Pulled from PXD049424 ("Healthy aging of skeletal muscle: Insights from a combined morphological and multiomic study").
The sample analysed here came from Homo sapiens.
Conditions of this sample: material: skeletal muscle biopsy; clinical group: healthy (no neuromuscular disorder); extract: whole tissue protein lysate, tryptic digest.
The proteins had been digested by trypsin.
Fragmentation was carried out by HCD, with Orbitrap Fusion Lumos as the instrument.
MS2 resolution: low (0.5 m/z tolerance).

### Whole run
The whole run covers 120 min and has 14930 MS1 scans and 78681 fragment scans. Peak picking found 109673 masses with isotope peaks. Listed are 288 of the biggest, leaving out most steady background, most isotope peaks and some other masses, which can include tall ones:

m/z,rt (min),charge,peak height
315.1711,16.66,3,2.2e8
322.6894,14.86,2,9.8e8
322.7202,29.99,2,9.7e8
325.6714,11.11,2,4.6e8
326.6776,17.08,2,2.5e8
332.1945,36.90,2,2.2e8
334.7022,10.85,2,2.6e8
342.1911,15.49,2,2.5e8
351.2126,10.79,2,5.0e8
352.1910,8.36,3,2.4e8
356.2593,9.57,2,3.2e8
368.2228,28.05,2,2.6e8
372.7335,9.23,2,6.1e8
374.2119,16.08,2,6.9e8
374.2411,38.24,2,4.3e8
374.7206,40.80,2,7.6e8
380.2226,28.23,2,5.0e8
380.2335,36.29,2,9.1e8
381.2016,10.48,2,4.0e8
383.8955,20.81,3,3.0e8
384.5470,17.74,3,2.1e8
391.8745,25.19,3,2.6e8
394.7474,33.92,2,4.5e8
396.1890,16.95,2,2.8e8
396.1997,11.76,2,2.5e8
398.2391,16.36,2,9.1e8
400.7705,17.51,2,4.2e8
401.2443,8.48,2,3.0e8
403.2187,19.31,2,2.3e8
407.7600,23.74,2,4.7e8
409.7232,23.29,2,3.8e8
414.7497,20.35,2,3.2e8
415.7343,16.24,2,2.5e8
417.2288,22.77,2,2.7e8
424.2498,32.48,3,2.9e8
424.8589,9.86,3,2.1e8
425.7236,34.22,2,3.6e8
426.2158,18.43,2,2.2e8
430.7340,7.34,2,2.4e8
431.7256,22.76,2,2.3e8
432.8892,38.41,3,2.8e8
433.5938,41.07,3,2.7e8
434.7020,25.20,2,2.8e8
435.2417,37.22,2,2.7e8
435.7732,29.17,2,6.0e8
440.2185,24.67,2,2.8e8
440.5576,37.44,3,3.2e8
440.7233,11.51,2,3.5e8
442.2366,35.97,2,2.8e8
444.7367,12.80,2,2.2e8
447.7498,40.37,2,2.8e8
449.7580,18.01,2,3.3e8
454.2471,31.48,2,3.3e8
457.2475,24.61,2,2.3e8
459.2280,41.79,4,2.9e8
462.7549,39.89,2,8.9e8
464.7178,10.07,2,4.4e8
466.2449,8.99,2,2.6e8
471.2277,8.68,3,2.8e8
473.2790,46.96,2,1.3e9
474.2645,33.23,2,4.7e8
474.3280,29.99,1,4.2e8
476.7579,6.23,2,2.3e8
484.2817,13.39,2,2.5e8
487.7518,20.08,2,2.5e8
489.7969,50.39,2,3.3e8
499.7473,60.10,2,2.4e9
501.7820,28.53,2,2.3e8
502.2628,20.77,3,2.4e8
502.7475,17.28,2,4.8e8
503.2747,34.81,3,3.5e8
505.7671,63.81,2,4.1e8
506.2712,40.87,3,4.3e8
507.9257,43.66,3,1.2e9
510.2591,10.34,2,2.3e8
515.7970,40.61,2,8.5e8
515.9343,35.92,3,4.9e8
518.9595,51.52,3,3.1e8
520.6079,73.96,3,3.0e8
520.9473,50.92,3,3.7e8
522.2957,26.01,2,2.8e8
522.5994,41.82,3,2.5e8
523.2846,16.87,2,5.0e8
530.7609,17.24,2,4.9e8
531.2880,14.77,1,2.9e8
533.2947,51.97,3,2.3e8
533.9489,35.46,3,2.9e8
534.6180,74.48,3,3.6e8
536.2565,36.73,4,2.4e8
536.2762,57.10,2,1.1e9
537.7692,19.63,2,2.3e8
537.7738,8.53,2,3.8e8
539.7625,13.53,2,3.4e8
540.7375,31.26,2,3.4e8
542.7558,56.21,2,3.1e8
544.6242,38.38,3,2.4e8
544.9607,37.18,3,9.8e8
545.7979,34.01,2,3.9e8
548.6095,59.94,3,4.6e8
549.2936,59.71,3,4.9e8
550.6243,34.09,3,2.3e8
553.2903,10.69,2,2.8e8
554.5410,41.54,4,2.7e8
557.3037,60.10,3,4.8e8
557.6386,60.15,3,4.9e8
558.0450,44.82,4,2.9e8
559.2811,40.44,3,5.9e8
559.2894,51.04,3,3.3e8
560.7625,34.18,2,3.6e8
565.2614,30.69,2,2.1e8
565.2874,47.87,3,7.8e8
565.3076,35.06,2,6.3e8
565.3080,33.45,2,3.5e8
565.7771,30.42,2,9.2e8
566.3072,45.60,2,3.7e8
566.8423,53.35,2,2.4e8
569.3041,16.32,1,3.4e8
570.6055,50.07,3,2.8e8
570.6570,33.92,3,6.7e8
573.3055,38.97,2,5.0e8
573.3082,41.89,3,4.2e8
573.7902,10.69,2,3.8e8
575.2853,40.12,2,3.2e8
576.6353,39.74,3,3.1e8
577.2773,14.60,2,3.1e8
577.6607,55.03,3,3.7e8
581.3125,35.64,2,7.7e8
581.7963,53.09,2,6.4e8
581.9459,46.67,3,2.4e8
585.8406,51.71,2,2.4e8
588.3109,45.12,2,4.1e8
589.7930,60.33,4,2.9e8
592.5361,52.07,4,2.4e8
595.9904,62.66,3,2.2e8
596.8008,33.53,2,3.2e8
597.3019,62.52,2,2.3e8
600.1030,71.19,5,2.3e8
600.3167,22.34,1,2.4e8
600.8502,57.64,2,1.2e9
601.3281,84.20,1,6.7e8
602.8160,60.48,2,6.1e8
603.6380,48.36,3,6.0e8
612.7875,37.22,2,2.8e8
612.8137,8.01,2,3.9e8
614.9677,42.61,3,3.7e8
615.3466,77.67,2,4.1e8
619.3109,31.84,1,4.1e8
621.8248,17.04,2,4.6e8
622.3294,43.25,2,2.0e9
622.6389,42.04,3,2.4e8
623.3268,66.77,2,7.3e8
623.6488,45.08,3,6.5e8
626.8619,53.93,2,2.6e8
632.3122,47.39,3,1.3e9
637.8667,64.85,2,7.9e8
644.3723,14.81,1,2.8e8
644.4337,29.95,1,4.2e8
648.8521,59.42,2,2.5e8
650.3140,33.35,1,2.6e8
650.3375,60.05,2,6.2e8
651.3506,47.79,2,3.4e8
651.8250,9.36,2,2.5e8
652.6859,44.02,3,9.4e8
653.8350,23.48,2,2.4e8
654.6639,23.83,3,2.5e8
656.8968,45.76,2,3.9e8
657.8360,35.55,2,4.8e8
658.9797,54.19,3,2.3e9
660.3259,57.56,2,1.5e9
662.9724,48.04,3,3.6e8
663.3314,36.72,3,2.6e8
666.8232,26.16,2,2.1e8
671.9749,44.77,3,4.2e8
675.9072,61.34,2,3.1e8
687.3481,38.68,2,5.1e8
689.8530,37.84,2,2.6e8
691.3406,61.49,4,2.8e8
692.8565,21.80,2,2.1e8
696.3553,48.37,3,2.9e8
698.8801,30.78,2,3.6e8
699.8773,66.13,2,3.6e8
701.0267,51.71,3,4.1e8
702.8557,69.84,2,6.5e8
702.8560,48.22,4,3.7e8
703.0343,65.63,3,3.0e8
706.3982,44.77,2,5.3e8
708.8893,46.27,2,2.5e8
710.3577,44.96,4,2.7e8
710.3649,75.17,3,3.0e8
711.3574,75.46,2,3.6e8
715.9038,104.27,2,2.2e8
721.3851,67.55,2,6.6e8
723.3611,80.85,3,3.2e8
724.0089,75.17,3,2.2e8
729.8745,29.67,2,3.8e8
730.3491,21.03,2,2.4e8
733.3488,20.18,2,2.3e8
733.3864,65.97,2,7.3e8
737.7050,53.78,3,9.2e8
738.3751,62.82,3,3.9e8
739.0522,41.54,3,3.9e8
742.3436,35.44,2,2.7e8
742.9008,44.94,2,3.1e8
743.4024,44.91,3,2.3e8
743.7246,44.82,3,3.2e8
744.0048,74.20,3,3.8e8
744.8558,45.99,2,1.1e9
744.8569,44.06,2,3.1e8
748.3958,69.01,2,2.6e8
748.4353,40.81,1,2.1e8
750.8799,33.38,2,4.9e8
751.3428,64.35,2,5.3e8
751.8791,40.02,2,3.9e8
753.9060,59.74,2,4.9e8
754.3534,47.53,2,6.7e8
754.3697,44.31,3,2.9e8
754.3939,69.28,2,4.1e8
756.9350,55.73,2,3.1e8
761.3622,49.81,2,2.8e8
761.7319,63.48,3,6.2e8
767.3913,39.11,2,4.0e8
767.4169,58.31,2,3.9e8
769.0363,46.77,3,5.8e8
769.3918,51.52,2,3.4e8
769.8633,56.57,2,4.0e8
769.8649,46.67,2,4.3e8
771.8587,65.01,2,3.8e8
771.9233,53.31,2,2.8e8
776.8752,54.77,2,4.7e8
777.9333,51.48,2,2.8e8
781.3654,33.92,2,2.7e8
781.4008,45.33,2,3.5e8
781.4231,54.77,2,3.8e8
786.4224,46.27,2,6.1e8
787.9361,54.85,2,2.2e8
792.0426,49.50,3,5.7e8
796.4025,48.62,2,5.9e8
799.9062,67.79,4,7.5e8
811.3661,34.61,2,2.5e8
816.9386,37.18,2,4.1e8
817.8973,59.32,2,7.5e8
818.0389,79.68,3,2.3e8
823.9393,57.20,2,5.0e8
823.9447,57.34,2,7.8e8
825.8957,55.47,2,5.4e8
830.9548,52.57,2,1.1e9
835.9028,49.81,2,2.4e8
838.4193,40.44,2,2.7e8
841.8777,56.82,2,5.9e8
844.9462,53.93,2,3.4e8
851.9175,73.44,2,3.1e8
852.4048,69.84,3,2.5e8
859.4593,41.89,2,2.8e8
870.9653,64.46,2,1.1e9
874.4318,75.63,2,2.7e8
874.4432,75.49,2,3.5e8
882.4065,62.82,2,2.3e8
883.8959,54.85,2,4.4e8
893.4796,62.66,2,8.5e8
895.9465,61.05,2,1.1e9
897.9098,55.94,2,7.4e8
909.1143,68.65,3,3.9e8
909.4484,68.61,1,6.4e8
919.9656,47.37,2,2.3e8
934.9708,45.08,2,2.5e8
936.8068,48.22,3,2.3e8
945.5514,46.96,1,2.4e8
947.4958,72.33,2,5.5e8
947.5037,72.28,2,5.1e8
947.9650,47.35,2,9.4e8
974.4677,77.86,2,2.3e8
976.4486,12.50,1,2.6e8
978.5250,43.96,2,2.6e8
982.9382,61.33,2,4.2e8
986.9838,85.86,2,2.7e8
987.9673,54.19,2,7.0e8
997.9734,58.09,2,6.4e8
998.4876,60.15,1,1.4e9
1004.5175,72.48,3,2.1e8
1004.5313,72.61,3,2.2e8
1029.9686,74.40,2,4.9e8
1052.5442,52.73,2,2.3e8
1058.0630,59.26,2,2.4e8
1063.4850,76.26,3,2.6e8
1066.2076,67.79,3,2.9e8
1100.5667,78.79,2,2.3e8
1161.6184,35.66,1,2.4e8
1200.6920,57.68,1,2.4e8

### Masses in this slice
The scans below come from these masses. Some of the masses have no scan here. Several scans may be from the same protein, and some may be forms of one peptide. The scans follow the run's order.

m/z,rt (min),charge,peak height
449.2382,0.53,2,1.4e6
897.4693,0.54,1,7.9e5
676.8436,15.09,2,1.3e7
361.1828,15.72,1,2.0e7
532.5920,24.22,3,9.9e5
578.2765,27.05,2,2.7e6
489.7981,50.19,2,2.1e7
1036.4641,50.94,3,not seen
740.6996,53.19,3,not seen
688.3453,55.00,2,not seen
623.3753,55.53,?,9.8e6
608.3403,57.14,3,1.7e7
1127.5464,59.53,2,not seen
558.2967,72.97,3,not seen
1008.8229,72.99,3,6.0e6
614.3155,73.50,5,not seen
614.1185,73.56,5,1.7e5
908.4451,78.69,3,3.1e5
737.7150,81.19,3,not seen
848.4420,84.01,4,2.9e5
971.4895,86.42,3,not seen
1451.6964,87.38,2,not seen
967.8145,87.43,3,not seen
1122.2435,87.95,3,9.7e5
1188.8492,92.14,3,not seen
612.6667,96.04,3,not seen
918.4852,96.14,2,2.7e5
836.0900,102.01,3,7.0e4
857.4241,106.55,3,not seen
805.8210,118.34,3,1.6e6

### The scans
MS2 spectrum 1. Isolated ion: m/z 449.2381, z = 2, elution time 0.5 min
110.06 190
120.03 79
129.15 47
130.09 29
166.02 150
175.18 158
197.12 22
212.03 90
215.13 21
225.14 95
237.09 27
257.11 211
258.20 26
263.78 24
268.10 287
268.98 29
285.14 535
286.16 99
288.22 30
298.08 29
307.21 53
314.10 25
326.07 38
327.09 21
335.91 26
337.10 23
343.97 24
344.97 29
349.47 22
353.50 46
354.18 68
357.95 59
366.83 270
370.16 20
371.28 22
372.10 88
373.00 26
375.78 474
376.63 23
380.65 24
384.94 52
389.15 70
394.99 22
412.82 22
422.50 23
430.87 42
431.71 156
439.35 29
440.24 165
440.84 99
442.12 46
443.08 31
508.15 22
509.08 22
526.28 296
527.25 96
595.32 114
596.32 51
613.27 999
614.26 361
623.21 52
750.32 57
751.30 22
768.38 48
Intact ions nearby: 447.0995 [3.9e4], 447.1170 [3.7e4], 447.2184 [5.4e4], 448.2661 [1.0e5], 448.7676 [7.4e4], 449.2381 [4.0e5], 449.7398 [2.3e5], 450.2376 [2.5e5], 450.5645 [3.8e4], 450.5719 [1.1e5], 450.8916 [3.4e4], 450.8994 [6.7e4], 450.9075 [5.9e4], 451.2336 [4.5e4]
Annotated peaks: imm H = 110.06, y1 = 175.18, a2 = 257.11, b2-NH3 = 268.10, b2 = 285.14, y2 = 288.22, b3-H2O = 354.18, y6-H2O^2 = 366.83, y3-H2O = 371.28, b3 = 372.10, b3 13C = 373.00, y6^2 = 375.78, y3 = 389.15, parent-H2O^2 = 440.24, y4-H2O = 508.15, b4 = 509.08, y4 = 526.28, y4 13C = 527.25, y5-H2O = 595.32, y5 = 613.27, y5 13C = 614.26, y6 = 750.32, y6 13C = 751.30
Possible identities:
1) FHSHTLR (prob. 99%)
Source protein: Ryanodine receptor 1 (RYR1, P21817)

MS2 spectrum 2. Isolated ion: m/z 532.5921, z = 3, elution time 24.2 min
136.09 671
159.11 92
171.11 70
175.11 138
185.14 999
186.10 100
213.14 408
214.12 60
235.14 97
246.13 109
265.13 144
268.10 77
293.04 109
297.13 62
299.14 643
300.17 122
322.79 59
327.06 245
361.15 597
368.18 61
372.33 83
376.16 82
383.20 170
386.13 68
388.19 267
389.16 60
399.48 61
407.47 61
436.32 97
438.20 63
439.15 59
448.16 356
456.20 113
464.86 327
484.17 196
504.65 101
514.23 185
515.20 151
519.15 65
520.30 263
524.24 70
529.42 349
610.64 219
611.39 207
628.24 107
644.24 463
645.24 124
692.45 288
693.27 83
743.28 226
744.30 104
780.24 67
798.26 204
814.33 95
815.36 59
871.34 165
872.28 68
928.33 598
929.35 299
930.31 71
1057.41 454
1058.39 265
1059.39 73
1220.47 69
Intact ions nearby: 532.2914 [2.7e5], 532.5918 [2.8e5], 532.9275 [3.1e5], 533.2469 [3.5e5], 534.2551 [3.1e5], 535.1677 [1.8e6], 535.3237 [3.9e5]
Annotated peaks: imm Y = 136.09, y1 = 175.11, a2 = 185.14, b2 = 213.14, y2 = 246.13, y5^2 = 322.79, y6^2 = 372.33, b3 = 376.16, y3 = 383.20, y8^2 = 436.32, y9^2 = 464.86, y4 = 484.17, y10-H2O^2 = 520.30, y10^2 = 529.42, y11^2 = 610.64, y5 = 644.24, y5 13C = 645.24, y12^2 = 692.45, y6 = 743.28, y6 13C = 744.30, y7 = 814.33, y7 13C = 815.36, y8 = 871.34, y8 13C = 872.28, y9 = 928.33, y9 13C = 929.35, y10 = 1057.41, y10 13C = 1058.39, y11 = 1220.47
Possible identities:
1) LVYYEGGAVC[Carbamidomethyl]THAR (prob. 99%)
Source protein: Ryanodine receptor 1 (RYR1, P21817)

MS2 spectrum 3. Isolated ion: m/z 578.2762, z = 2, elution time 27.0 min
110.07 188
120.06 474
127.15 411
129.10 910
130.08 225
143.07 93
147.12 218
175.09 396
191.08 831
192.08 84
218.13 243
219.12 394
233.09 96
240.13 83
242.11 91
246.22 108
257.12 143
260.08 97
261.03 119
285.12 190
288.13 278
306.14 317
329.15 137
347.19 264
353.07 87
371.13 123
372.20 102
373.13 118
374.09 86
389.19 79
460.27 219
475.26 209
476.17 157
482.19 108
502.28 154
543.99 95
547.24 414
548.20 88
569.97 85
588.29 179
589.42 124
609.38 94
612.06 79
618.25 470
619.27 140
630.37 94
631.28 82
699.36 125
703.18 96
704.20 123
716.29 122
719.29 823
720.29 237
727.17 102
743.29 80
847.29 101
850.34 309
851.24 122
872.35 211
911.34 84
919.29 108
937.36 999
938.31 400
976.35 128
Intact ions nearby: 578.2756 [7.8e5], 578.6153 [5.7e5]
Annotated peaks: imm F = 120.06, y1 = 175.09, a2 = 191.08, b2 = 219.12, y2 = 246.22, b3-H2O = 288.13, b3 = 306.14, y3-H2O = 329.15, y3 = 347.19, y4 = 476.17, y5 = 547.24, y5 13C = 548.20, y6 = 618.25, y6 13C = 619.27, y7 = 719.29, y7 13C = 720.29, y8 = 850.34, y8 13C = 851.24, y9 = 937.36, y9 13C = 938.31
Possible identities:
1) AFSMTAAETAR (prob. 99%)
Source protein: Ryanodine receptor 1 (RYR1, P21817)

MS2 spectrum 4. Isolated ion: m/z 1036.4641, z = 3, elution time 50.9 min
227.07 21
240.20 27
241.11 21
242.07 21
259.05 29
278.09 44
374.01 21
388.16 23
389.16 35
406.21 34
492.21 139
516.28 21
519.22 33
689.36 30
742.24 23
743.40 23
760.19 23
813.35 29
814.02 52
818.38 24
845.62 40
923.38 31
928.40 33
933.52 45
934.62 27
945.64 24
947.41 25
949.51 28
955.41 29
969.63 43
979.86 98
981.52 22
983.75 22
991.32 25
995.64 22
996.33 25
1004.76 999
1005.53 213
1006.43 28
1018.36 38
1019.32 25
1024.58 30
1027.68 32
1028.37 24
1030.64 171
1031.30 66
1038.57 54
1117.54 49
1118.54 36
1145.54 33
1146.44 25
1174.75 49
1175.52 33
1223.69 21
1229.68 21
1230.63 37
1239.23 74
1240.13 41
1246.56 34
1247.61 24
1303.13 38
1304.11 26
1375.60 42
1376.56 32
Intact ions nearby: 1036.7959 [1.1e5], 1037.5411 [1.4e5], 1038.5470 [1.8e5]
Annotated peaks: b2-H2O = 227.07, y2 = 278.09, b3 = 374.01, y3-H2O = 388.16, y3-NH3 = 389.16, y3 = 406.21, y4 = 519.22, y6 = 689.36, b6-H2O = 742.24, b6 = 760.19, y7 = 818.38, y15^2 = 845.62, y17^2 = 945.64, y8 = 947.41, b8 = 1018.36, b8 13C = 1019.32, parent-H2O^3 = 1030.64, y10 = 1117.54, y10 13C = 1118.54, b20^2 = 1145.54, y22^2 = 1239.23, y11 = 1246.56, y11 13C = 1247.61, y23^2 = 1303.13, y12 = 1375.60, y12 13C = 1376.56
Possible identities:
1) EDEEKEEEEAAEGEKEEGLEEGLLQMK (prob. 99%)
Source protein: Ryanodine receptor 1 (RYR1, P21817)

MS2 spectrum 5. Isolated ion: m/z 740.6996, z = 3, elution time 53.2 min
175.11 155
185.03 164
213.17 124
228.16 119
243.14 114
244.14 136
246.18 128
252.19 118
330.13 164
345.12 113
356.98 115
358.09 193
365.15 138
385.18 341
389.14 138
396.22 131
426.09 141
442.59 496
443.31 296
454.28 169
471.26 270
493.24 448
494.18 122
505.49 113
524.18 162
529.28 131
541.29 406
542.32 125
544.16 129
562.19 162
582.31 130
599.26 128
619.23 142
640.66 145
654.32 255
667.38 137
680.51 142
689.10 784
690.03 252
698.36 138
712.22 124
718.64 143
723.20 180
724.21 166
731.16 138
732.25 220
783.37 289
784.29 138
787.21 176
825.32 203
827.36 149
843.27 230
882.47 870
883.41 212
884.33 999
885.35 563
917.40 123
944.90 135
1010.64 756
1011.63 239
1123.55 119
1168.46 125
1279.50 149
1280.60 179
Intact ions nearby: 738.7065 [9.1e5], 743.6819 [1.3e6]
Annotated peaks: y1 = 175.11, y2 = 246.18, y3-H2O = 356.98, y3-NH3 = 358.09, y8^2 = 442.59, b6-H2O = 544.16, b6 = 562.19, y5 = 619.23, y12^2 = 640.66, y13^2 = 689.10, y7 = 787.21, b9-H2O = 825.32, b9 = 843.27, y8 = 884.33, y8 13C = 885.35, y12 = 1279.50
Possible identities:
1) C[Carbamidomethyl]TAGATPLAPPGLQPPAEDEAR with an M+1 precursor (prob. 90%)
Source protein: Ryanodine receptor 1 (RYR1, P21817)

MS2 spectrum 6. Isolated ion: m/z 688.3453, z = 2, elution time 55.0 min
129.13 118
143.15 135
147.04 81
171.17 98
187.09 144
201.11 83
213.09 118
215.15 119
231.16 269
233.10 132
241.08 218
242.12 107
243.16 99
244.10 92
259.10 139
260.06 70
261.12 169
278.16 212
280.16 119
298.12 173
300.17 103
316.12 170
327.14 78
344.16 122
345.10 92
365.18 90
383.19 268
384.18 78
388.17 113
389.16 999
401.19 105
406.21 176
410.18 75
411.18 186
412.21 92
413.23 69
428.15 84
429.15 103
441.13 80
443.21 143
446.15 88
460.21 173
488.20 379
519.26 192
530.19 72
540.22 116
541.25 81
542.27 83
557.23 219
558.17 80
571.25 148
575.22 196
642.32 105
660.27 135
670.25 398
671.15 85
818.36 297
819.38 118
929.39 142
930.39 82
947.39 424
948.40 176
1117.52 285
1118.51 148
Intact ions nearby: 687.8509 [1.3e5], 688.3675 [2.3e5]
Compared with scan 4, this peptide measures about 1731.69 Da lighter. The peaks in common include that scan's y2, y3, y4, y7, y8 and y10.
Annotated peaks: y1-H2O = 129.13, y1 = 147.04, a2 = 231.16, b2-H2O = 241.08, b2 = 259.10, y2-NH3 = 261.12, y2 = 278.16, b3-H2O = 298.12, b3 = 316.12, y3-H2O = 388.17, y3-NH3 = 389.16, a4 = 401.19, y3 = 406.21, y7^2 = 410.18, b4-H2O = 411.18, b4 = 429.15, y4 = 519.26, a5 = 530.19, b5-H2O = 540.22, b5 = 558.17, y7 = 818.36, y7 13C = 819.38, y8-H2O = 929.39, y8 = 947.39, y8 13C = 948.40, y10 = 1117.52, y10 13C = 1118.51
Possible identities:
1) EEGLEEGLLQMK (prob. 99%)
Source protein: Ryanodine receptor 1 (RYR1, P21817)

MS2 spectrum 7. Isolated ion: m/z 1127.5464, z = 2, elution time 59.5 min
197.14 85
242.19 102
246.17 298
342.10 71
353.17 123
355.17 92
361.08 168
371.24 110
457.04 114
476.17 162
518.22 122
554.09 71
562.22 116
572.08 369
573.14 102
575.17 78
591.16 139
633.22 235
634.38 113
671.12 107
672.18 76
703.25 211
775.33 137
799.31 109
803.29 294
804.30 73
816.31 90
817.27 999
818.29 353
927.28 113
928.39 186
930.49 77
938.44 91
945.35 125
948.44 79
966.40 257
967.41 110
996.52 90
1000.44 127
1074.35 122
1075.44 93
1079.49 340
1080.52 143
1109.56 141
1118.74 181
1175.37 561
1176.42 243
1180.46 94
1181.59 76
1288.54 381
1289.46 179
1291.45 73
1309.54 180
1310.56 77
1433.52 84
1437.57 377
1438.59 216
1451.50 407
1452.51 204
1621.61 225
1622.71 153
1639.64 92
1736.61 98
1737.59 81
Annotated peaks: b2 = 242.19, y2 = 246.17, b3-H2O = 353.17, y3 = 361.08, b3 = 371.24, y4 = 476.17, b4 = 518.22, y5 = 591.16, b5 = 633.22, b5 13C = 634.38, y6-NH3 = 703.25, a7 = 775.33, y7-H2O = 799.31, b7 = 803.29, b7 13C = 804.30, y7 = 817.27, y7 13C = 818.29, y8-H2O = 927.28, a8 or b16-H2O^2 = 938.44, y8 = 945.35, b8-H2O = 948.44, b8 = 966.40, b8 13C = 967.41, y9 = 1074.35, y9 13C = 1075.44, b9 = 1079.49, b9 13C = 1080.52, parent-H2O^2 = 1118.74, y10 = 1175.37, y10 13C = 1176.42, b10 = 1180.46, b10 13C = 1181.59, y11 = 1288.54, y11 13C = 1289.46, b11-H2O = 1291.45, b11 = 1309.54, b11 13C = 1310.56, y12-H2O = 1433.52, b12 = 1437.57, b12 13C = 1438.59, y12 = 1451.50, y12 13C = 1452.51, y14 = 1621.61, y14 13C = 1622.71, y15 = 1736.61, y15 13C = 1737.59
Possible identities:
1) KLEFDGLYITEQPEDDDVK (prob. 99%)
Source protein: Ryanodine receptor 1 (RYR1, P21817)

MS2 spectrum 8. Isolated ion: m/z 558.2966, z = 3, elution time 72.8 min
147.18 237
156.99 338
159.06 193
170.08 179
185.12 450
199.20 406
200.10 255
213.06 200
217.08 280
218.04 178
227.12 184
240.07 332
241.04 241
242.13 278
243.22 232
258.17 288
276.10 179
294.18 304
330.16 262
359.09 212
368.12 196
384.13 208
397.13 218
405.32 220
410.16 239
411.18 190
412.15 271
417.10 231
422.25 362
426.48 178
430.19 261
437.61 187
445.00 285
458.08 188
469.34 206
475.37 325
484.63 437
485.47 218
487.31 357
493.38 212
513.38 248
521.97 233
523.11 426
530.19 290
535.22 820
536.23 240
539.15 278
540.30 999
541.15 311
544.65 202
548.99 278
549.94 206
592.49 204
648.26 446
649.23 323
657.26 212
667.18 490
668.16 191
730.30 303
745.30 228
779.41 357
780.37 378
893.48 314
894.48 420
Annotated peaks: y1 = 147.18, a2 = 156.99, b2 = 185.12, y2 = 294.18, b4 = 410.16, y3 = 422.25, b9^2 = 513.38, y4 = 535.22, y4 13C = 536.23, b5 = 539.15, y5 = 648.26, b6 = 667.18, b6 13C = 668.16, y6 = 779.41, b7 = 780.37, y7 = 893.48, b8 = 894.48
Possible identities:
1) SPPQEQINMLLQFK (prob. 99%)
Source protein: Ryanodine receptor 1 (RYR1, P21817)

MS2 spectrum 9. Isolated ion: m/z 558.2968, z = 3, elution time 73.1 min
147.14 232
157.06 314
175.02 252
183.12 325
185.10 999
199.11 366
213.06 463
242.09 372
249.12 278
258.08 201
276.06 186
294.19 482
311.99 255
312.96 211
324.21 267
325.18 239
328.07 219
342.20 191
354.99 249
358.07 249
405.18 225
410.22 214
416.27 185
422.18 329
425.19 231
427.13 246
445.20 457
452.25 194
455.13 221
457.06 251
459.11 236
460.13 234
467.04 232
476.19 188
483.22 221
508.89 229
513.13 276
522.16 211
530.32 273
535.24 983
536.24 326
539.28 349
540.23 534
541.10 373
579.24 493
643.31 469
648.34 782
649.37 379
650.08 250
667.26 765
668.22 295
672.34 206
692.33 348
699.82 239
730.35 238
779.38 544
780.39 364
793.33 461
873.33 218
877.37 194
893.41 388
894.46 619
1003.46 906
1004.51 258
The same precursor as scan 8 and at about the same time. The peaks in common include scan 8's b9^2, y1, y2, y3, y4, y5, y6 and y7.
Annotated peaks: y1 = 147.14, a2 = 157.06, b2 = 185.10, y2 = 294.19, y3-NH3 = 405.18, b4 = 410.22, y3 = 422.18, b9^2 = 513.13, b5-NH3 = 522.16, y4 = 535.24, y4 13C = 536.24, b5 = 539.28, y5 = 648.34, y5 13C = 649.37, b6 = 667.26, b6 13C = 668.22, y6 = 779.38, y13^2 = 793.33, b8-NH3 = 877.37, y7 = 893.41, b8 = 894.46
Possible identities:
1) SPPQEQINMLLQFK (prob. 99%)
Source protein: Ryanodine receptor 1 (RYR1, P21817)

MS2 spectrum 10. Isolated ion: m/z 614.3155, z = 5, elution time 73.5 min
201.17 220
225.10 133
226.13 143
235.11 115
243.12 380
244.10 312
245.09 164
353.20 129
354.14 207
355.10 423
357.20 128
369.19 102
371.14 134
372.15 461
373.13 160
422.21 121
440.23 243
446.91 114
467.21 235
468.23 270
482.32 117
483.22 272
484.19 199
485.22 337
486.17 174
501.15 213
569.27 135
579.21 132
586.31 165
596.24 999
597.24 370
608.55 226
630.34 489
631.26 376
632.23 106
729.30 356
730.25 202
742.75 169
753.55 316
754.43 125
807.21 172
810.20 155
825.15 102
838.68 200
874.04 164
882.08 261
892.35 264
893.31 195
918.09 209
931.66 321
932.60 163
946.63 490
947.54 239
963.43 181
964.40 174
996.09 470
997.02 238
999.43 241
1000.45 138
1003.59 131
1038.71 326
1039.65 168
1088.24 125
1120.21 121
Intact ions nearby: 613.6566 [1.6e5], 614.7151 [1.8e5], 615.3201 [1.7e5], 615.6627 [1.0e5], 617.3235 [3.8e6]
Annotated peaks: y3 = 369.19, y8^2 = 482.32, y4 = 483.22, y5 = 630.34, y6 = 729.30, y6 13C = 730.25, b13^2 = 753.55, b14^2 = 810.20, b15^2 = 838.68, b16^2 = 874.04, y7 = 892.35, b17^2 = 931.66, y8 = 963.43, b18^2 = 996.09, b20^2 = 1088.24
Possible identities:
1) VGWARPELRPDVELGADELAYVFNGHR with an M+1 precursor (prob. 65%)
2) VGWARPELRPDVELGADELAYVFN[Deamidated]GHR (prob. 25%)
Source protein: Ryanodine receptor 1 (RYR1, P21817)

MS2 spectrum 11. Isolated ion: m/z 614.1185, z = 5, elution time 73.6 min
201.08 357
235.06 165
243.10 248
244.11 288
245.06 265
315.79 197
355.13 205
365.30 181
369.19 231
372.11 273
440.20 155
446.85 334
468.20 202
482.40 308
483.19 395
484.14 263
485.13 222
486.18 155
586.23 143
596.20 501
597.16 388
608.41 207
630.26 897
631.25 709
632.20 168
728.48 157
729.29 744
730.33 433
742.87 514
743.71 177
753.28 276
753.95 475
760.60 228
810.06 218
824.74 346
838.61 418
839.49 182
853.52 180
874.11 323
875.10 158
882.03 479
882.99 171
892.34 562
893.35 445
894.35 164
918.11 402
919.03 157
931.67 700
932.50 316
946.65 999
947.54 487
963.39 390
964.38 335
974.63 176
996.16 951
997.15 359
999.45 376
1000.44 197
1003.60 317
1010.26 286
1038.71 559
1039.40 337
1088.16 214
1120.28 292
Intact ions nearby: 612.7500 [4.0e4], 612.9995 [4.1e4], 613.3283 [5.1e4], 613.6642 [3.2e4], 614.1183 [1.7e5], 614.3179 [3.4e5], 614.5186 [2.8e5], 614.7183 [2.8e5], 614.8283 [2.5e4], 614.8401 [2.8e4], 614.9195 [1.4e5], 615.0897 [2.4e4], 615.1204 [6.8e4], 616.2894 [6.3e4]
Annotated peaks: y5^2 = 315.79, y6^2 = 365.30, y3 = 369.19, y7^2 = 446.85, y8^2 = 482.40, y4 = 483.19, y5 = 630.26, y6 = 729.29, y6 13C = 730.33, b13^2 = 753.28, b14^2 = 810.06, b15^2 = 838.61, b16^2 = 874.11, y7 = 892.34, b17^2 = 931.67, y8 = 963.39, b18^2 = 996.16, b20^2 = 1088.16
Possible identities:
1) VGWARPELRPDVELGADELAYVFNGHR (prob. 99%)
Source protein: Ryanodine receptor 1 (RYR1, P21817)

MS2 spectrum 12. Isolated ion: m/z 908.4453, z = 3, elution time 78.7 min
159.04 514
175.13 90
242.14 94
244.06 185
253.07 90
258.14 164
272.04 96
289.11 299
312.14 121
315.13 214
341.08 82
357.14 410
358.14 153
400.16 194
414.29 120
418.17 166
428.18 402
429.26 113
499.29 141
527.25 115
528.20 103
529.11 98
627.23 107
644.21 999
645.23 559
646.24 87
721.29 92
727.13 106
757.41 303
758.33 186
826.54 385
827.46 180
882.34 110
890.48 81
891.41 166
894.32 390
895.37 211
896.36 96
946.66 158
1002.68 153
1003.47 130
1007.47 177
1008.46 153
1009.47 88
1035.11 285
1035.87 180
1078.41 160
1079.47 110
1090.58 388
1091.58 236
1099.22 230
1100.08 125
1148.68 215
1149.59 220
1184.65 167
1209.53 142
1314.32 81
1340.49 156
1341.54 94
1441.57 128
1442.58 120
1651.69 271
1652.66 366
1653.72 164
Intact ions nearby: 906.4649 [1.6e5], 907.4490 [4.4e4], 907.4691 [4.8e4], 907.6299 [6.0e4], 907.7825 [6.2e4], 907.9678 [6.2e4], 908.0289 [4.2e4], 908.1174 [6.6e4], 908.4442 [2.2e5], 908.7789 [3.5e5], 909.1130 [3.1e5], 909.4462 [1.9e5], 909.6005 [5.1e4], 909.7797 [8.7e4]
Annotated peaks: imm W = 159.04, y1 = 175.13, y2-NH3 = 272.04, y2 = 289.11, b3 = 357.14, y3-H2O or a4 = 400.16, y3 = 418.17, b4 = 428.18, b4 13C = 429.26, a5 = 499.29, b5 = 527.25, y5-NH3 = 627.23, y5 = 644.21, y5 13C = 645.23, y12^2 = 721.29, y6 = 757.41, y6 13C = 758.33, y14^2 = 826.54, y15^2 = 891.41, y7 = 894.32, y7 13C = 895.37, y8 = 1007.47, y17^2 = 1035.11, y9 = 1078.41, y9 13C = 1079.47, y18^2 = 1099.22, y19^2 = 1148.68, y10 = 1209.53, y11 = 1340.49, y11 13C = 1341.54, y12 = 1441.57, y12 13C = 1442.58, y14 = 1651.69
Possible identities:
1) LGWAVQC[Carbamidomethyl]QEPLTMMALHIPEENR (prob. 99%)
Source protein: Ryanodine receptor 1 (RYR1, P21817)

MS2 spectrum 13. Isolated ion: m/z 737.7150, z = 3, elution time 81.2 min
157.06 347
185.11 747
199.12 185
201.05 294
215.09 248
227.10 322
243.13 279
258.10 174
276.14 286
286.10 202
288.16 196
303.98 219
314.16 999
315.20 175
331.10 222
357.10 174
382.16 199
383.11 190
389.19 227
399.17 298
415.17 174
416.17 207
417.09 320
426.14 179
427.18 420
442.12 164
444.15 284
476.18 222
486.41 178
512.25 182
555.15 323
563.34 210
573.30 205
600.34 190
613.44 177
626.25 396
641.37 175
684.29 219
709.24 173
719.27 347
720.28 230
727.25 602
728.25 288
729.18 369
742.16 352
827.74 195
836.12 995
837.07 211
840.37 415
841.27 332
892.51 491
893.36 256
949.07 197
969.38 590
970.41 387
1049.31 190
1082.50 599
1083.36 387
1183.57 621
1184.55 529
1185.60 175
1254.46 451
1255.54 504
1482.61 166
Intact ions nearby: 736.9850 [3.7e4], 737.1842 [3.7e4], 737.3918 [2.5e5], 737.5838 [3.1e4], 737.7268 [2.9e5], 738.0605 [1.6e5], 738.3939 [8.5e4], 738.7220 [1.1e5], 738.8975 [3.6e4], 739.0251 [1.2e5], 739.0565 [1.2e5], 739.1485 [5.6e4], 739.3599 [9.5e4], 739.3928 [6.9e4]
Annotated peaks: a2 or y1-H2O = 157.06, b2 = 185.11, a3 or y2-H2O = 286.10, y2 = 303.98, b3 = 314.16, a4 = 399.17, b4 = 427.18, a5 = 512.25, y4 = 555.15, y5 = 626.25, y12^2 = 684.29, y6-H2O = 709.24, y6 = 727.25, y13^2 or b14^2 = 742.16, y15^2 = 836.12, y7 = 840.37, y16^2 = 892.51, y17^2 = 949.07, y8 = 969.38, y8 13C = 970.41, y19^2 = 1049.31, y9 = 1082.50, y9 13C = 1083.36, y10 = 1183.57, y10 13C = 1184.55, y11 = 1254.46, y13 = 1482.61
Possible identities:
1) IAELLGMDLATLEITAHNER with an M+1 precursor (prob. 75%)
Source protein: Ryanodine receptor 1 (RYR1, P21817), if the peptide is right

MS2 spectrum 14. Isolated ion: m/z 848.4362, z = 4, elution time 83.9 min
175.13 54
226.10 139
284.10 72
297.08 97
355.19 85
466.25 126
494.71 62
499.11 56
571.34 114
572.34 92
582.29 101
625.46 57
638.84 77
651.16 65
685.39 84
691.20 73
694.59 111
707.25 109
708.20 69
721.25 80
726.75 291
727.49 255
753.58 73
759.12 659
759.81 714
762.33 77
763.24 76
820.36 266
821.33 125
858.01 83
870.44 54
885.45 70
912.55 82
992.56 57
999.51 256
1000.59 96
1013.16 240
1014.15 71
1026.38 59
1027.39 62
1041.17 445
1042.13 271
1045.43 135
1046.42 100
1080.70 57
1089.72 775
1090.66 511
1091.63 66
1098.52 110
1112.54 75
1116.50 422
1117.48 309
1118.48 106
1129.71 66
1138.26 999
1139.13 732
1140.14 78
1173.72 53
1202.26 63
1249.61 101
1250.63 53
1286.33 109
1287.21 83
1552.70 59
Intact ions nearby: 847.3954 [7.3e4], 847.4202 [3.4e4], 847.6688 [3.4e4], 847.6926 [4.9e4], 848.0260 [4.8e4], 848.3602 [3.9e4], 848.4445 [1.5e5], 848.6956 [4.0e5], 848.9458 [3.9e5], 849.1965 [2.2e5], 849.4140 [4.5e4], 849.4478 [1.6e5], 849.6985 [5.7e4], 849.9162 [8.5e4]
Annotated peaks: y1 = 175.13, b3 = 284.10, b4 = 355.19, b11^2 = 494.71, y11^2 = 625.46, y6 = 685.39, y19^3 = 694.59, b8 = 707.25, y20^3 or y13^2 = 726.75, y21^3 = 759.12, b9 = 820.36, b9 13C = 821.33, y25^3 = 858.01, b19^2 = 870.44, y8 = 885.45, y17^2 = 912.55, y18^2 = 992.56, y9 = 999.51, y9 13C = 1000.59, y30^3 = 1013.16, b12-H2O = 1027.39, y19^2 = 1041.17, b12 = 1045.43, b12 13C = 1046.42, y20-H2O^2 = 1080.70, y20^2 = 1089.72, b13-H2O = 1098.52, y10 = 1112.54, b13 = 1116.50, b13 13C = 1117.48, y21^2 = 1138.26, y22^2 = 1173.72, y23^2 = 1202.26, y11 = 1249.61, y11 13C = 1250.63, y25^2 = 1286.33
Possible identities:
1) GPEAPPSALPAGAPPPC[Carbamidomethyl]TAVTSDHLNSLLGNILR (prob. 90%)
Source protein: Ryanodine receptor 1 (RYR1, P21817)

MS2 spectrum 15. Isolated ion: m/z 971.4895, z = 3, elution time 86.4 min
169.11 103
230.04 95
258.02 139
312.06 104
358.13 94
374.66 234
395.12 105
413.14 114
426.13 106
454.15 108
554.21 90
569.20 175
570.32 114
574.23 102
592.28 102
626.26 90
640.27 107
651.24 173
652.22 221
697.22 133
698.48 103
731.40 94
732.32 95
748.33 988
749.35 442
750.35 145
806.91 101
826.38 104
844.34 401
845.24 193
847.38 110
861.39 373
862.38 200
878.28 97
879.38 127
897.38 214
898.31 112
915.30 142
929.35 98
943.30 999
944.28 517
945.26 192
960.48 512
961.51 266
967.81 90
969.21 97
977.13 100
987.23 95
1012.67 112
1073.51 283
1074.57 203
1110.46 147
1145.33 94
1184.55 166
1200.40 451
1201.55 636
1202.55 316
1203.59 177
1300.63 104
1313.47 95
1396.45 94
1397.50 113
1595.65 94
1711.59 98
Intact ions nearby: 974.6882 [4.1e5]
Annotated peaks: nothing assigned
Possible identities: no reliable match

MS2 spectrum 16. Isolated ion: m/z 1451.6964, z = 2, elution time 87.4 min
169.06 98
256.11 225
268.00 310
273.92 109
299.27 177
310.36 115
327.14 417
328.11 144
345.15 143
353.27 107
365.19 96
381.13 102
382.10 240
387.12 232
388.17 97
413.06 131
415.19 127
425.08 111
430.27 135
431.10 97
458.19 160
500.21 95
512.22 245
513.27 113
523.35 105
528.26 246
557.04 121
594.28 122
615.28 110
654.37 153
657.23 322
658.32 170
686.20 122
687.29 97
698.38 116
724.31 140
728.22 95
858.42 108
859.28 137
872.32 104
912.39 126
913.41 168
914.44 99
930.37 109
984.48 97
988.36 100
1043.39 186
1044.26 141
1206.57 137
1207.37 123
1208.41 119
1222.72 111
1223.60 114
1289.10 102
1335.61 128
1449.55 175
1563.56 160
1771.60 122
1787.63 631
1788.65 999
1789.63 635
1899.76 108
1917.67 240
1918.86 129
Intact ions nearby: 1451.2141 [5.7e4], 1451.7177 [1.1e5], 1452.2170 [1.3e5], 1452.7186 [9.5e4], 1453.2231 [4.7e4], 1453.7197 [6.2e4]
Annotated peaks: b3 = 256.11, b4 = 327.14, a5 = 430.27, b5 = 458.19, y4 = 512.22, y4 13C = 513.27, y5-NH3 = 594.28, b7 = 654.37, y6 = 698.38, y7 = 858.42, b9 = 872.32, y8-NH3 = 912.39, y9 = 1043.39, y9 13C = 1044.26, y10 = 1206.57, y22^2 = 1289.10, y11 = 1335.61, y12 = 1449.55, y15 = 1788.65, y15 13C = 1789.63, y16-H2O = 1899.76, y16 = 1917.67, y16 13C = 1918.86
Possible identities:
1) LAAAMPVAFLEPQ[Deamidated]LNEYNAC[Carbamidomethyl]SVYTTK (prob. 60%)
2) LAAAMPVAFLEPQLN[Deamidated]EYNAC[Carbamidomethyl]SVYTTK (prob. 30%)
Source protein: Ryanodine receptor 1 (RYR1, P21817)

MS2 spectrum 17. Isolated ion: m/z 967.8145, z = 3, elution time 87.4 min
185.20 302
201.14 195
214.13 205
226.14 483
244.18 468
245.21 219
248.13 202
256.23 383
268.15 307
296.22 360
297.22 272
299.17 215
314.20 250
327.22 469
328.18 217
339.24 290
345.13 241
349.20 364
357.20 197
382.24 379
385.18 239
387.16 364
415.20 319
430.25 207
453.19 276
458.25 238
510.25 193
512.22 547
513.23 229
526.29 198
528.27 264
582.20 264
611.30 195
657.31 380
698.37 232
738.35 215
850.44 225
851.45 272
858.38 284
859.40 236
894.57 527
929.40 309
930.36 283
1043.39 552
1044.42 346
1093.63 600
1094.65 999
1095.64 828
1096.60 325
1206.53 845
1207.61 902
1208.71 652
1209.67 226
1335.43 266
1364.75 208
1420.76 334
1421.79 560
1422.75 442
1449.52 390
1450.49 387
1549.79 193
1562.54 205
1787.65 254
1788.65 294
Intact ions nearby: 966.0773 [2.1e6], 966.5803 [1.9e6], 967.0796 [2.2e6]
Annotated peaks: b2 = 185.20, y2 = 248.13, b3 = 256.23, a4 = 299.17, b4 = 327.22, y3 = 349.20, b5 = 458.25, y4 = 512.22, y4 13C = 513.23, y5 = 611.30, y6 = 698.37, y7 = 858.38, y15^2 = 894.57, y8 = 929.40, y9 = 1043.39, y9 13C = 1044.42, b20-H2O^2 = 1093.63, y10 = 1206.53, y11 = 1335.43, y12 = 1449.52, y12 13C = 1450.49, b15-NH3 = 1549.79
Possible identities:
1) LAAAMPVAFLEPQLNEYNAC[Carbamidomethyl]SVYTTK (prob. 99%)
Source protein: Ryanodine receptor 1 (RYR1, P21817)

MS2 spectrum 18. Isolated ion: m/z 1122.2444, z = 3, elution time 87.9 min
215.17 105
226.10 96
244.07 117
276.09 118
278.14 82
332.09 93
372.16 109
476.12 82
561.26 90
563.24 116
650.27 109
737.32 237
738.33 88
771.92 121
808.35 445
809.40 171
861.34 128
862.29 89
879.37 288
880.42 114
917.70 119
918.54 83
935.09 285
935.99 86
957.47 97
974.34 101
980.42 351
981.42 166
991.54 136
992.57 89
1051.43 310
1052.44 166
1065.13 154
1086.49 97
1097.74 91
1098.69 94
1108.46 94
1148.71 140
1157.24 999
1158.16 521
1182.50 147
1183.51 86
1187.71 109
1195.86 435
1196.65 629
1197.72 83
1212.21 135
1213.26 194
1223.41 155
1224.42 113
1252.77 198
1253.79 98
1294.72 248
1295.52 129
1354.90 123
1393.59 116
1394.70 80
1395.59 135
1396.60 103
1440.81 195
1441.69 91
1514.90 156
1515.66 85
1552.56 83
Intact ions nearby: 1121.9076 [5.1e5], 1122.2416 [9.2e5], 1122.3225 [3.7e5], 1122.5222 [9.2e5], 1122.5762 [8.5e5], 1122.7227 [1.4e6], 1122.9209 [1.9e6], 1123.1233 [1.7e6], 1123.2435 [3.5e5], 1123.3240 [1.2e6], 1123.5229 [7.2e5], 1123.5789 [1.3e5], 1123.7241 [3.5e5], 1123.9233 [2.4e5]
Annotated peaks: a2 = 215.17, b3 = 372.16, y5 = 561.26, b8 or y8 = 861.34, y18^2 = 917.70, y9-NH3 or b9-NH3 = 957.47, y21^2 = 1097.74, y23^2 or b23^2 = 1195.86, y13 = 1395.59, y13 13C = 1396.60
Possible identities:
1) EIEIGDGFLPVC[Carbamidomethyl]SLGPGQVGHLNLGQDVSSLR with an M+1 precursor (prob. 25%)
2) EIEIGDGFLPVC[Carbamidomethyl]SLGPGQ[Deamidated]VGHLNLGQDVSSLR (prob. 10%)
Source protein: Ryanodine receptor 1 (RYR1, P21817), if the peptide is right

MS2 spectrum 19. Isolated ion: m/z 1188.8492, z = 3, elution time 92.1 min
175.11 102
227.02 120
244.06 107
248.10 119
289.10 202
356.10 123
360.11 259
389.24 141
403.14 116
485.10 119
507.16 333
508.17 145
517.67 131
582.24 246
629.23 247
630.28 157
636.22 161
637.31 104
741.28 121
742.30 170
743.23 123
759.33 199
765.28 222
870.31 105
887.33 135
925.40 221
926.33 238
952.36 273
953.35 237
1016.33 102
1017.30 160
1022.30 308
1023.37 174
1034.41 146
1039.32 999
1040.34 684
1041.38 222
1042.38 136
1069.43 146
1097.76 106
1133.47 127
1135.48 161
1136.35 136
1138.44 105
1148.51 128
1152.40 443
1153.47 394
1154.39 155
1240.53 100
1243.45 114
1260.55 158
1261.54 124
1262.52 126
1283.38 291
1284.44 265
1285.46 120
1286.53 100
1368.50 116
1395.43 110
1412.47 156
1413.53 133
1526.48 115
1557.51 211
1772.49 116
Annotated peaks: y1 = 175.11, a2 = 248.10, y2 = 289.10, y3 = 360.11, b4-NH3 = 403.14, y4 = 507.16, y4 13C = 508.17, b9^2 = 517.67, b6-NH3 = 629.23, y5 = 636.22, b7-H2O = 741.28, b7-NH3 = 742.30, b7 = 759.33, y6 = 765.28, b8-NH3 = 870.31, b8 = 887.33, y7 = 925.40, b9-H2O = 1016.33, b9-NH3 = 1017.30, y8-NH3 = 1022.30, y8-NH3 13C = 1023.37, b9 = 1034.41, y8 = 1039.32, y8 13C = 1040.34, y9-NH3 = 1135.48, y9-NH3 13C = 1136.35, y9 = 1152.40, y9 13C = 1153.47, b11 = 1260.55, b11 13C = 1261.54, y10 = 1283.38, y10 13C = 1284.44, y11 = 1412.47, y11 13C = 1413.53, y12 = 1526.48
Possible identities:
1) QFSGPEIQFLLSC[Carbamidomethyl]SEADENEMINC[Carbamidomethyl]EEFANR (prob. 99%)
Source protein: Ryanodine receptor 1 (RYR1, P21817)

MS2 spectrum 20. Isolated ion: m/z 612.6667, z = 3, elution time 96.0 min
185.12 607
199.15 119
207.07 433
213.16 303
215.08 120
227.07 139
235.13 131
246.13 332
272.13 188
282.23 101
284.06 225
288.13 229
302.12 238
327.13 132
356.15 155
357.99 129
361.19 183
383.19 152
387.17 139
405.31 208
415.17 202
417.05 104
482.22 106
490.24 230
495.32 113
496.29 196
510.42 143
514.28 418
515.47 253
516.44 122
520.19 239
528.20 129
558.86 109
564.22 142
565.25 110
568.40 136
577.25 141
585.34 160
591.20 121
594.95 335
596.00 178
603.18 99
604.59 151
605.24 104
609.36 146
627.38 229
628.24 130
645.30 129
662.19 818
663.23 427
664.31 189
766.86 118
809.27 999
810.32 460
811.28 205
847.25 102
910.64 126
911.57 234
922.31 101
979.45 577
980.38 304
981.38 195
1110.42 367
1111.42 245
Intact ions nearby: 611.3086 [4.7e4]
Annotated peaks: a2 = 185.12, b2 = 213.16, y2 = 246.13, a3 = 272.13, y3 = 361.19, b4-H2O = 383.19, y7^2 = 405.31, y4 = 490.24, b5-H2O = 496.29, b5 or b10^2 = 514.28, y5 = 605.24, b6-H2O = 609.36, b6 = 627.38, y6 = 662.19, y6 13C = 663.23, y7 = 809.27, y7 13C = 810.32, y9 = 979.45, y9 13C = 980.38, y10 = 1110.42, y10 13C = 1111.42
Possible identities:
1) LVSTLLVMGIFGDEDVK (prob. 99%)
Source protein: Ryanodine receptor 1 (RYR1, P21817)

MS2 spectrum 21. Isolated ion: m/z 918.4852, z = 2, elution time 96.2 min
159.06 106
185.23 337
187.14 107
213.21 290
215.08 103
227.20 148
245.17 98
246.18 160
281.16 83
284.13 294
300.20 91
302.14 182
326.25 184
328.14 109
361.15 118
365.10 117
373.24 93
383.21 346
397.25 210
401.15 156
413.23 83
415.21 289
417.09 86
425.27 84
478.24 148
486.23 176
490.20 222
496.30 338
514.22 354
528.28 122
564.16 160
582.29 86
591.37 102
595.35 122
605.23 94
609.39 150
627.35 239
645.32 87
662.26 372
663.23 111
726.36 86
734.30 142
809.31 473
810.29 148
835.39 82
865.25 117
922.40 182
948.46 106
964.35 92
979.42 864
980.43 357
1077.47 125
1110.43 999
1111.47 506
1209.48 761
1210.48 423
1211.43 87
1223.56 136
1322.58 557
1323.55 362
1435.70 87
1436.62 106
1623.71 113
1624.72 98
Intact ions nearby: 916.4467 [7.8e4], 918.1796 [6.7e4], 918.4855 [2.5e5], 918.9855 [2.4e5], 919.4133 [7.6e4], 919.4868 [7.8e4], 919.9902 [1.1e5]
Same neutral mass as scan 20, in a different charge state and at about the same time. The peaks in common include that scan's y2, y3, y4, y5, y6, y7, y9 and y10.
Annotated peaks: a2 = 185.23, b2 = 213.21, y2 = 246.18, b3 = 300.20, y3 = 361.15, a4 = 373.24, b4-H2O = 383.21, b4 = 401.15, a5 = 486.23, y4 = 490.20, b5-H2O = 496.30, b5 = 514.22, y5 = 605.23, b6-H2O = 609.39, b6 = 627.35, y6 = 662.26, y6 13C = 663.23, b7 = 726.36, y7 = 809.31, y7 13C = 810.29, y8 = 922.40, y9 = 979.42, y9 13C = 980.43, y10 = 1110.43, y10 13C = 1111.47, y11 = 1209.48, y11 13C = 1210.48, y12 = 1322.58, y12 13C = 1323.55, y13 = 1435.70, y15 = 1623.71, y15 13C = 1624.72
Possible identities:
1) LVSTLLVMGIFGDEDVK (prob. 90%)
Source protein: Ryanodine receptor 1 (RYR1, P21817)

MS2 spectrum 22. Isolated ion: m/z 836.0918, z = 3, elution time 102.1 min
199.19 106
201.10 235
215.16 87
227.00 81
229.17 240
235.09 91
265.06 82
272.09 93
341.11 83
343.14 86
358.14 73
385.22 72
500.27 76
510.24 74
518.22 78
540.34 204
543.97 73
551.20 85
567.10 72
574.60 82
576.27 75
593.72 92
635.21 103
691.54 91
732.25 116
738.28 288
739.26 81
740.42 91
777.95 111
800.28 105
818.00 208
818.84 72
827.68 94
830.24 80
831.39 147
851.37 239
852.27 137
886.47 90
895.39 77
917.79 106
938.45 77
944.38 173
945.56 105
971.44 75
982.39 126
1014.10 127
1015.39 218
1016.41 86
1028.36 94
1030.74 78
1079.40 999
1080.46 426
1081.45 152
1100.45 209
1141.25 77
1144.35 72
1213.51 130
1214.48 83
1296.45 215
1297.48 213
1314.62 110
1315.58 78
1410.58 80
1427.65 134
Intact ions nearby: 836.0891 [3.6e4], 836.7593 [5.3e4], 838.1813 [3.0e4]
Annotated peaks: b2 = 265.06, y2 = 272.09, y3 = 385.22, y9^2 = 540.34, b9^2 = 551.20, y5 = 635.21, y6 = 738.28, y6 13C = 739.26, y7 = 851.37, y7 13C = 852.27, b8 = 971.44, y8 = 982.39, y9 = 1079.40, y9 13C = 1080.46, b9 = 1100.45, b10 = 1213.51, b10 13C = 1214.48, b11 = 1314.62, b11 13C = 1315.58, b12 = 1427.65
Possible identities:
1) YTEMPHVIEITLPMLCSYLPR (prob. 99%)
Source protein: Ryanodine receptor 1 (RYR1, P21817)

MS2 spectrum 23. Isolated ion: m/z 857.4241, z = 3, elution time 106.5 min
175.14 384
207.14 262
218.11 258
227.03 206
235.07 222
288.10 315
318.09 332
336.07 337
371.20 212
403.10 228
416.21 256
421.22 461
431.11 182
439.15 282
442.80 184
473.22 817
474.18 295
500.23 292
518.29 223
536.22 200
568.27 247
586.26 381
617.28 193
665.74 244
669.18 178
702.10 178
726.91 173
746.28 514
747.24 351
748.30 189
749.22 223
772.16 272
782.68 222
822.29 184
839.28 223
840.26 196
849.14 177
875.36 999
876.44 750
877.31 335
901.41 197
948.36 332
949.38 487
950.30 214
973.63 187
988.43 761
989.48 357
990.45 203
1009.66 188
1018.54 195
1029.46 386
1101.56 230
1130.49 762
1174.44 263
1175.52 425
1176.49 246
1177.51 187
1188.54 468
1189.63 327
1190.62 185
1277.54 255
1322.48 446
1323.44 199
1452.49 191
Annotated peaks: y1 = 175.14, b2 = 235.07, y2 = 288.10, b3-H2O = 318.09, b3 = 336.07, y3 = 416.21, b4-H2O = 431.11, y4 = 473.22, y4 13C = 474.18, b10^2 or b5-H2O = 518.29, b5 = 536.22, y5-H2O = 568.27, y5 = 586.26, b12-H2O^2 = 617.28, y6 = 746.28, b16-H2O^2 = 839.28, y7 = 875.36, y8 = 988.43, y8 13C = 989.48, y9 = 1101.56, y10 = 1188.54, y10 13C = 1189.63
Possible identities:
1) AYTISPSSVEDTMSLLEC[Carbamidomethyl]LGQIR (prob. 99%)
Source protein: Ryanodine receptor 1 (RYR1, P21817)

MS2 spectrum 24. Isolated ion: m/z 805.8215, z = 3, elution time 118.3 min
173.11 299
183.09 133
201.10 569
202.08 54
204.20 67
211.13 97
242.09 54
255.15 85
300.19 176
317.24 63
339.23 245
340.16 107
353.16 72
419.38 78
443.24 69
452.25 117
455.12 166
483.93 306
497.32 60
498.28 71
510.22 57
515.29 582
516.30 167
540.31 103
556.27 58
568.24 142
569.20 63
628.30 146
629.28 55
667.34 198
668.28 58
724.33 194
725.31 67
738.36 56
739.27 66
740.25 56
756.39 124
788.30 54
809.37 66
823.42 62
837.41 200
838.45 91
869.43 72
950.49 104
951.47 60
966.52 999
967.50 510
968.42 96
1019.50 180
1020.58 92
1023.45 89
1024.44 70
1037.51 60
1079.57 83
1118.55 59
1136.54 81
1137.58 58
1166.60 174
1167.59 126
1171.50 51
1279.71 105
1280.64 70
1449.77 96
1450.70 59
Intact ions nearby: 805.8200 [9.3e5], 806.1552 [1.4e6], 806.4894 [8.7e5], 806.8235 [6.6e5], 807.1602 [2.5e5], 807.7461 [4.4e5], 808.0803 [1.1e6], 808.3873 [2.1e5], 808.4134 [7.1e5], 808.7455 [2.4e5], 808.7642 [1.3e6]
Annotated peaks: a2 = 173.11, b2-H2O = 183.09, b2 = 201.10, y2 = 204.20, b3 = 300.19, y3 = 317.24, y9^2 or b9^2 = 483.93, y5-H2O = 497.32, y5-NH3 = 498.28, b5 = 510.22, y5 = 515.29, y5 13C = 516.30, y10^2 = 540.31, y6 = 628.30, y6 13C = 629.28, y7-H2O = 738.36, y7 = 756.39, y8 = 869.43, y9 or b9 = 966.52, b10 = 1023.45, b10 13C = 1024.44, y10 = 1079.57, b11-H2O = 1118.55, b11 = 1136.54, b11 13C = 1137.58, y11 = 1166.60, y11 13C = 1167.59, y12 = 1279.71, y12 13C = 1280.64, b14 or y14 = 1449.77
Possible identities:
1) SLVPLEDLVGIISLPLQIPTLGK (prob. 99%)
Source protein: Ryanodine receptor 1 (RYR1, P21817)

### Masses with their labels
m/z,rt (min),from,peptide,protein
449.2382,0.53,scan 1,FHSHTLR,RYR1
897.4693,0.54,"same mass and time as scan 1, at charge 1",FHSHTLR,RYR1
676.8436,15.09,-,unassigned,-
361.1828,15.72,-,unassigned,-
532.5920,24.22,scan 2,LVYYEGGAVC[Carbamidomethyl]THAR,RYR1
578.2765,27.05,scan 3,AFSMTAAETAR,RYR1
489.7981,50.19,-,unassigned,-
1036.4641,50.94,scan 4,EDEEKEEEEAAEGEKEEGLEEGLLQMK,RYR1
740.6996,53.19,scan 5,C[Carbamidomethyl]TAGATPLAPPGLQPPAEDEAR with an M+1 precursor,RYR1
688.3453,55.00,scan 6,EEGLEEGLLQMK,RYR1
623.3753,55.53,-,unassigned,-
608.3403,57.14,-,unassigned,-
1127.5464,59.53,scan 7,KLEFDGLYITEQPEDDDVK,RYR1
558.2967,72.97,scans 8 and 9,SPPQEQINMLLQFK,RYR1
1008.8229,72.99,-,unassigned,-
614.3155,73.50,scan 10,VGWARPELRPDVELGADELAYVFNGHR with an M+1 precursor (modification uncertain),RYR1
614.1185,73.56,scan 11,VGWARPELRPDVELGADELAYVFNGHR,RYR1
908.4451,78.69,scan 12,LGWAVQC[Carbamidomethyl]QEPLTMMALHIPEENR,RYR1
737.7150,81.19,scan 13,IAELLGMDLATLEITAHNER with an M+1 precursor (uncertain),"RYR1, if the peptide is right"
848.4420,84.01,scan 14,GPEAPPSALPAGAPPPC[Carbamidomethyl]TAVTSDHLNSLLGNILR,RYR1
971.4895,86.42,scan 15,unassigned,-
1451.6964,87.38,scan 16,LAAAMPVAFLEPQ[Deamidated]LNEYNAC[Carbamidomethyl]SVYTTK (site uncertain),RYR1
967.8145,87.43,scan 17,LAAAMPVAFLEPQLNEYNAC[Carbamidomethyl]SVYTTK,RYR1
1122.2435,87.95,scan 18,EIEIGDGFLPVC[Carbamidomethyl]SLGPGQVGHLNLGQDVSSLR with an M+1 precursor (only a guess),"RYR1, if the peptide is right"
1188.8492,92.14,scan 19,QFSGPEIQFLLSC[Carbamidomethyl]SEADENEMINC[Carbamidomethyl]EEFANR,RYR1
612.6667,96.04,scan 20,LVSTLLVMGIFGDEDVK,RYR1
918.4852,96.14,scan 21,LVSTLLVMGIFGDEDVK,RYR1
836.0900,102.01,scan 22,YTEMPHVIEITLPMLCSYLPR,RYR1
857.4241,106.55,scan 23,AYTISPSSVEDTMSLLEC[Carbamidomethyl]LGQIR,RYR1
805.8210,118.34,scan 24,SLVPLEDLVGIISLPLQIPTLGK,RYR1

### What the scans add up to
- Scans 1, 2, 3, 4, 5, 6, 7, 8, 9, 10, 11, 12, 14, 16, 17, 19, 20, 21, 22, 23 and 24: 17 peptides of Ryanodine receptor 1 (RYR1, P21817). These scans cover residues 243-256, 1101-1127, 1302-1323, 1623-1645, 1661-1667, 1844-1860, 1904-1930, 1983-1993, 2000-2013, 2141-2163, 2459-2481, 3197-3222, 3263-3283, 3288-3321, 4101-4130 and 4681-4699 of its 5038 residues. Scans 13 and 18 may belong here too.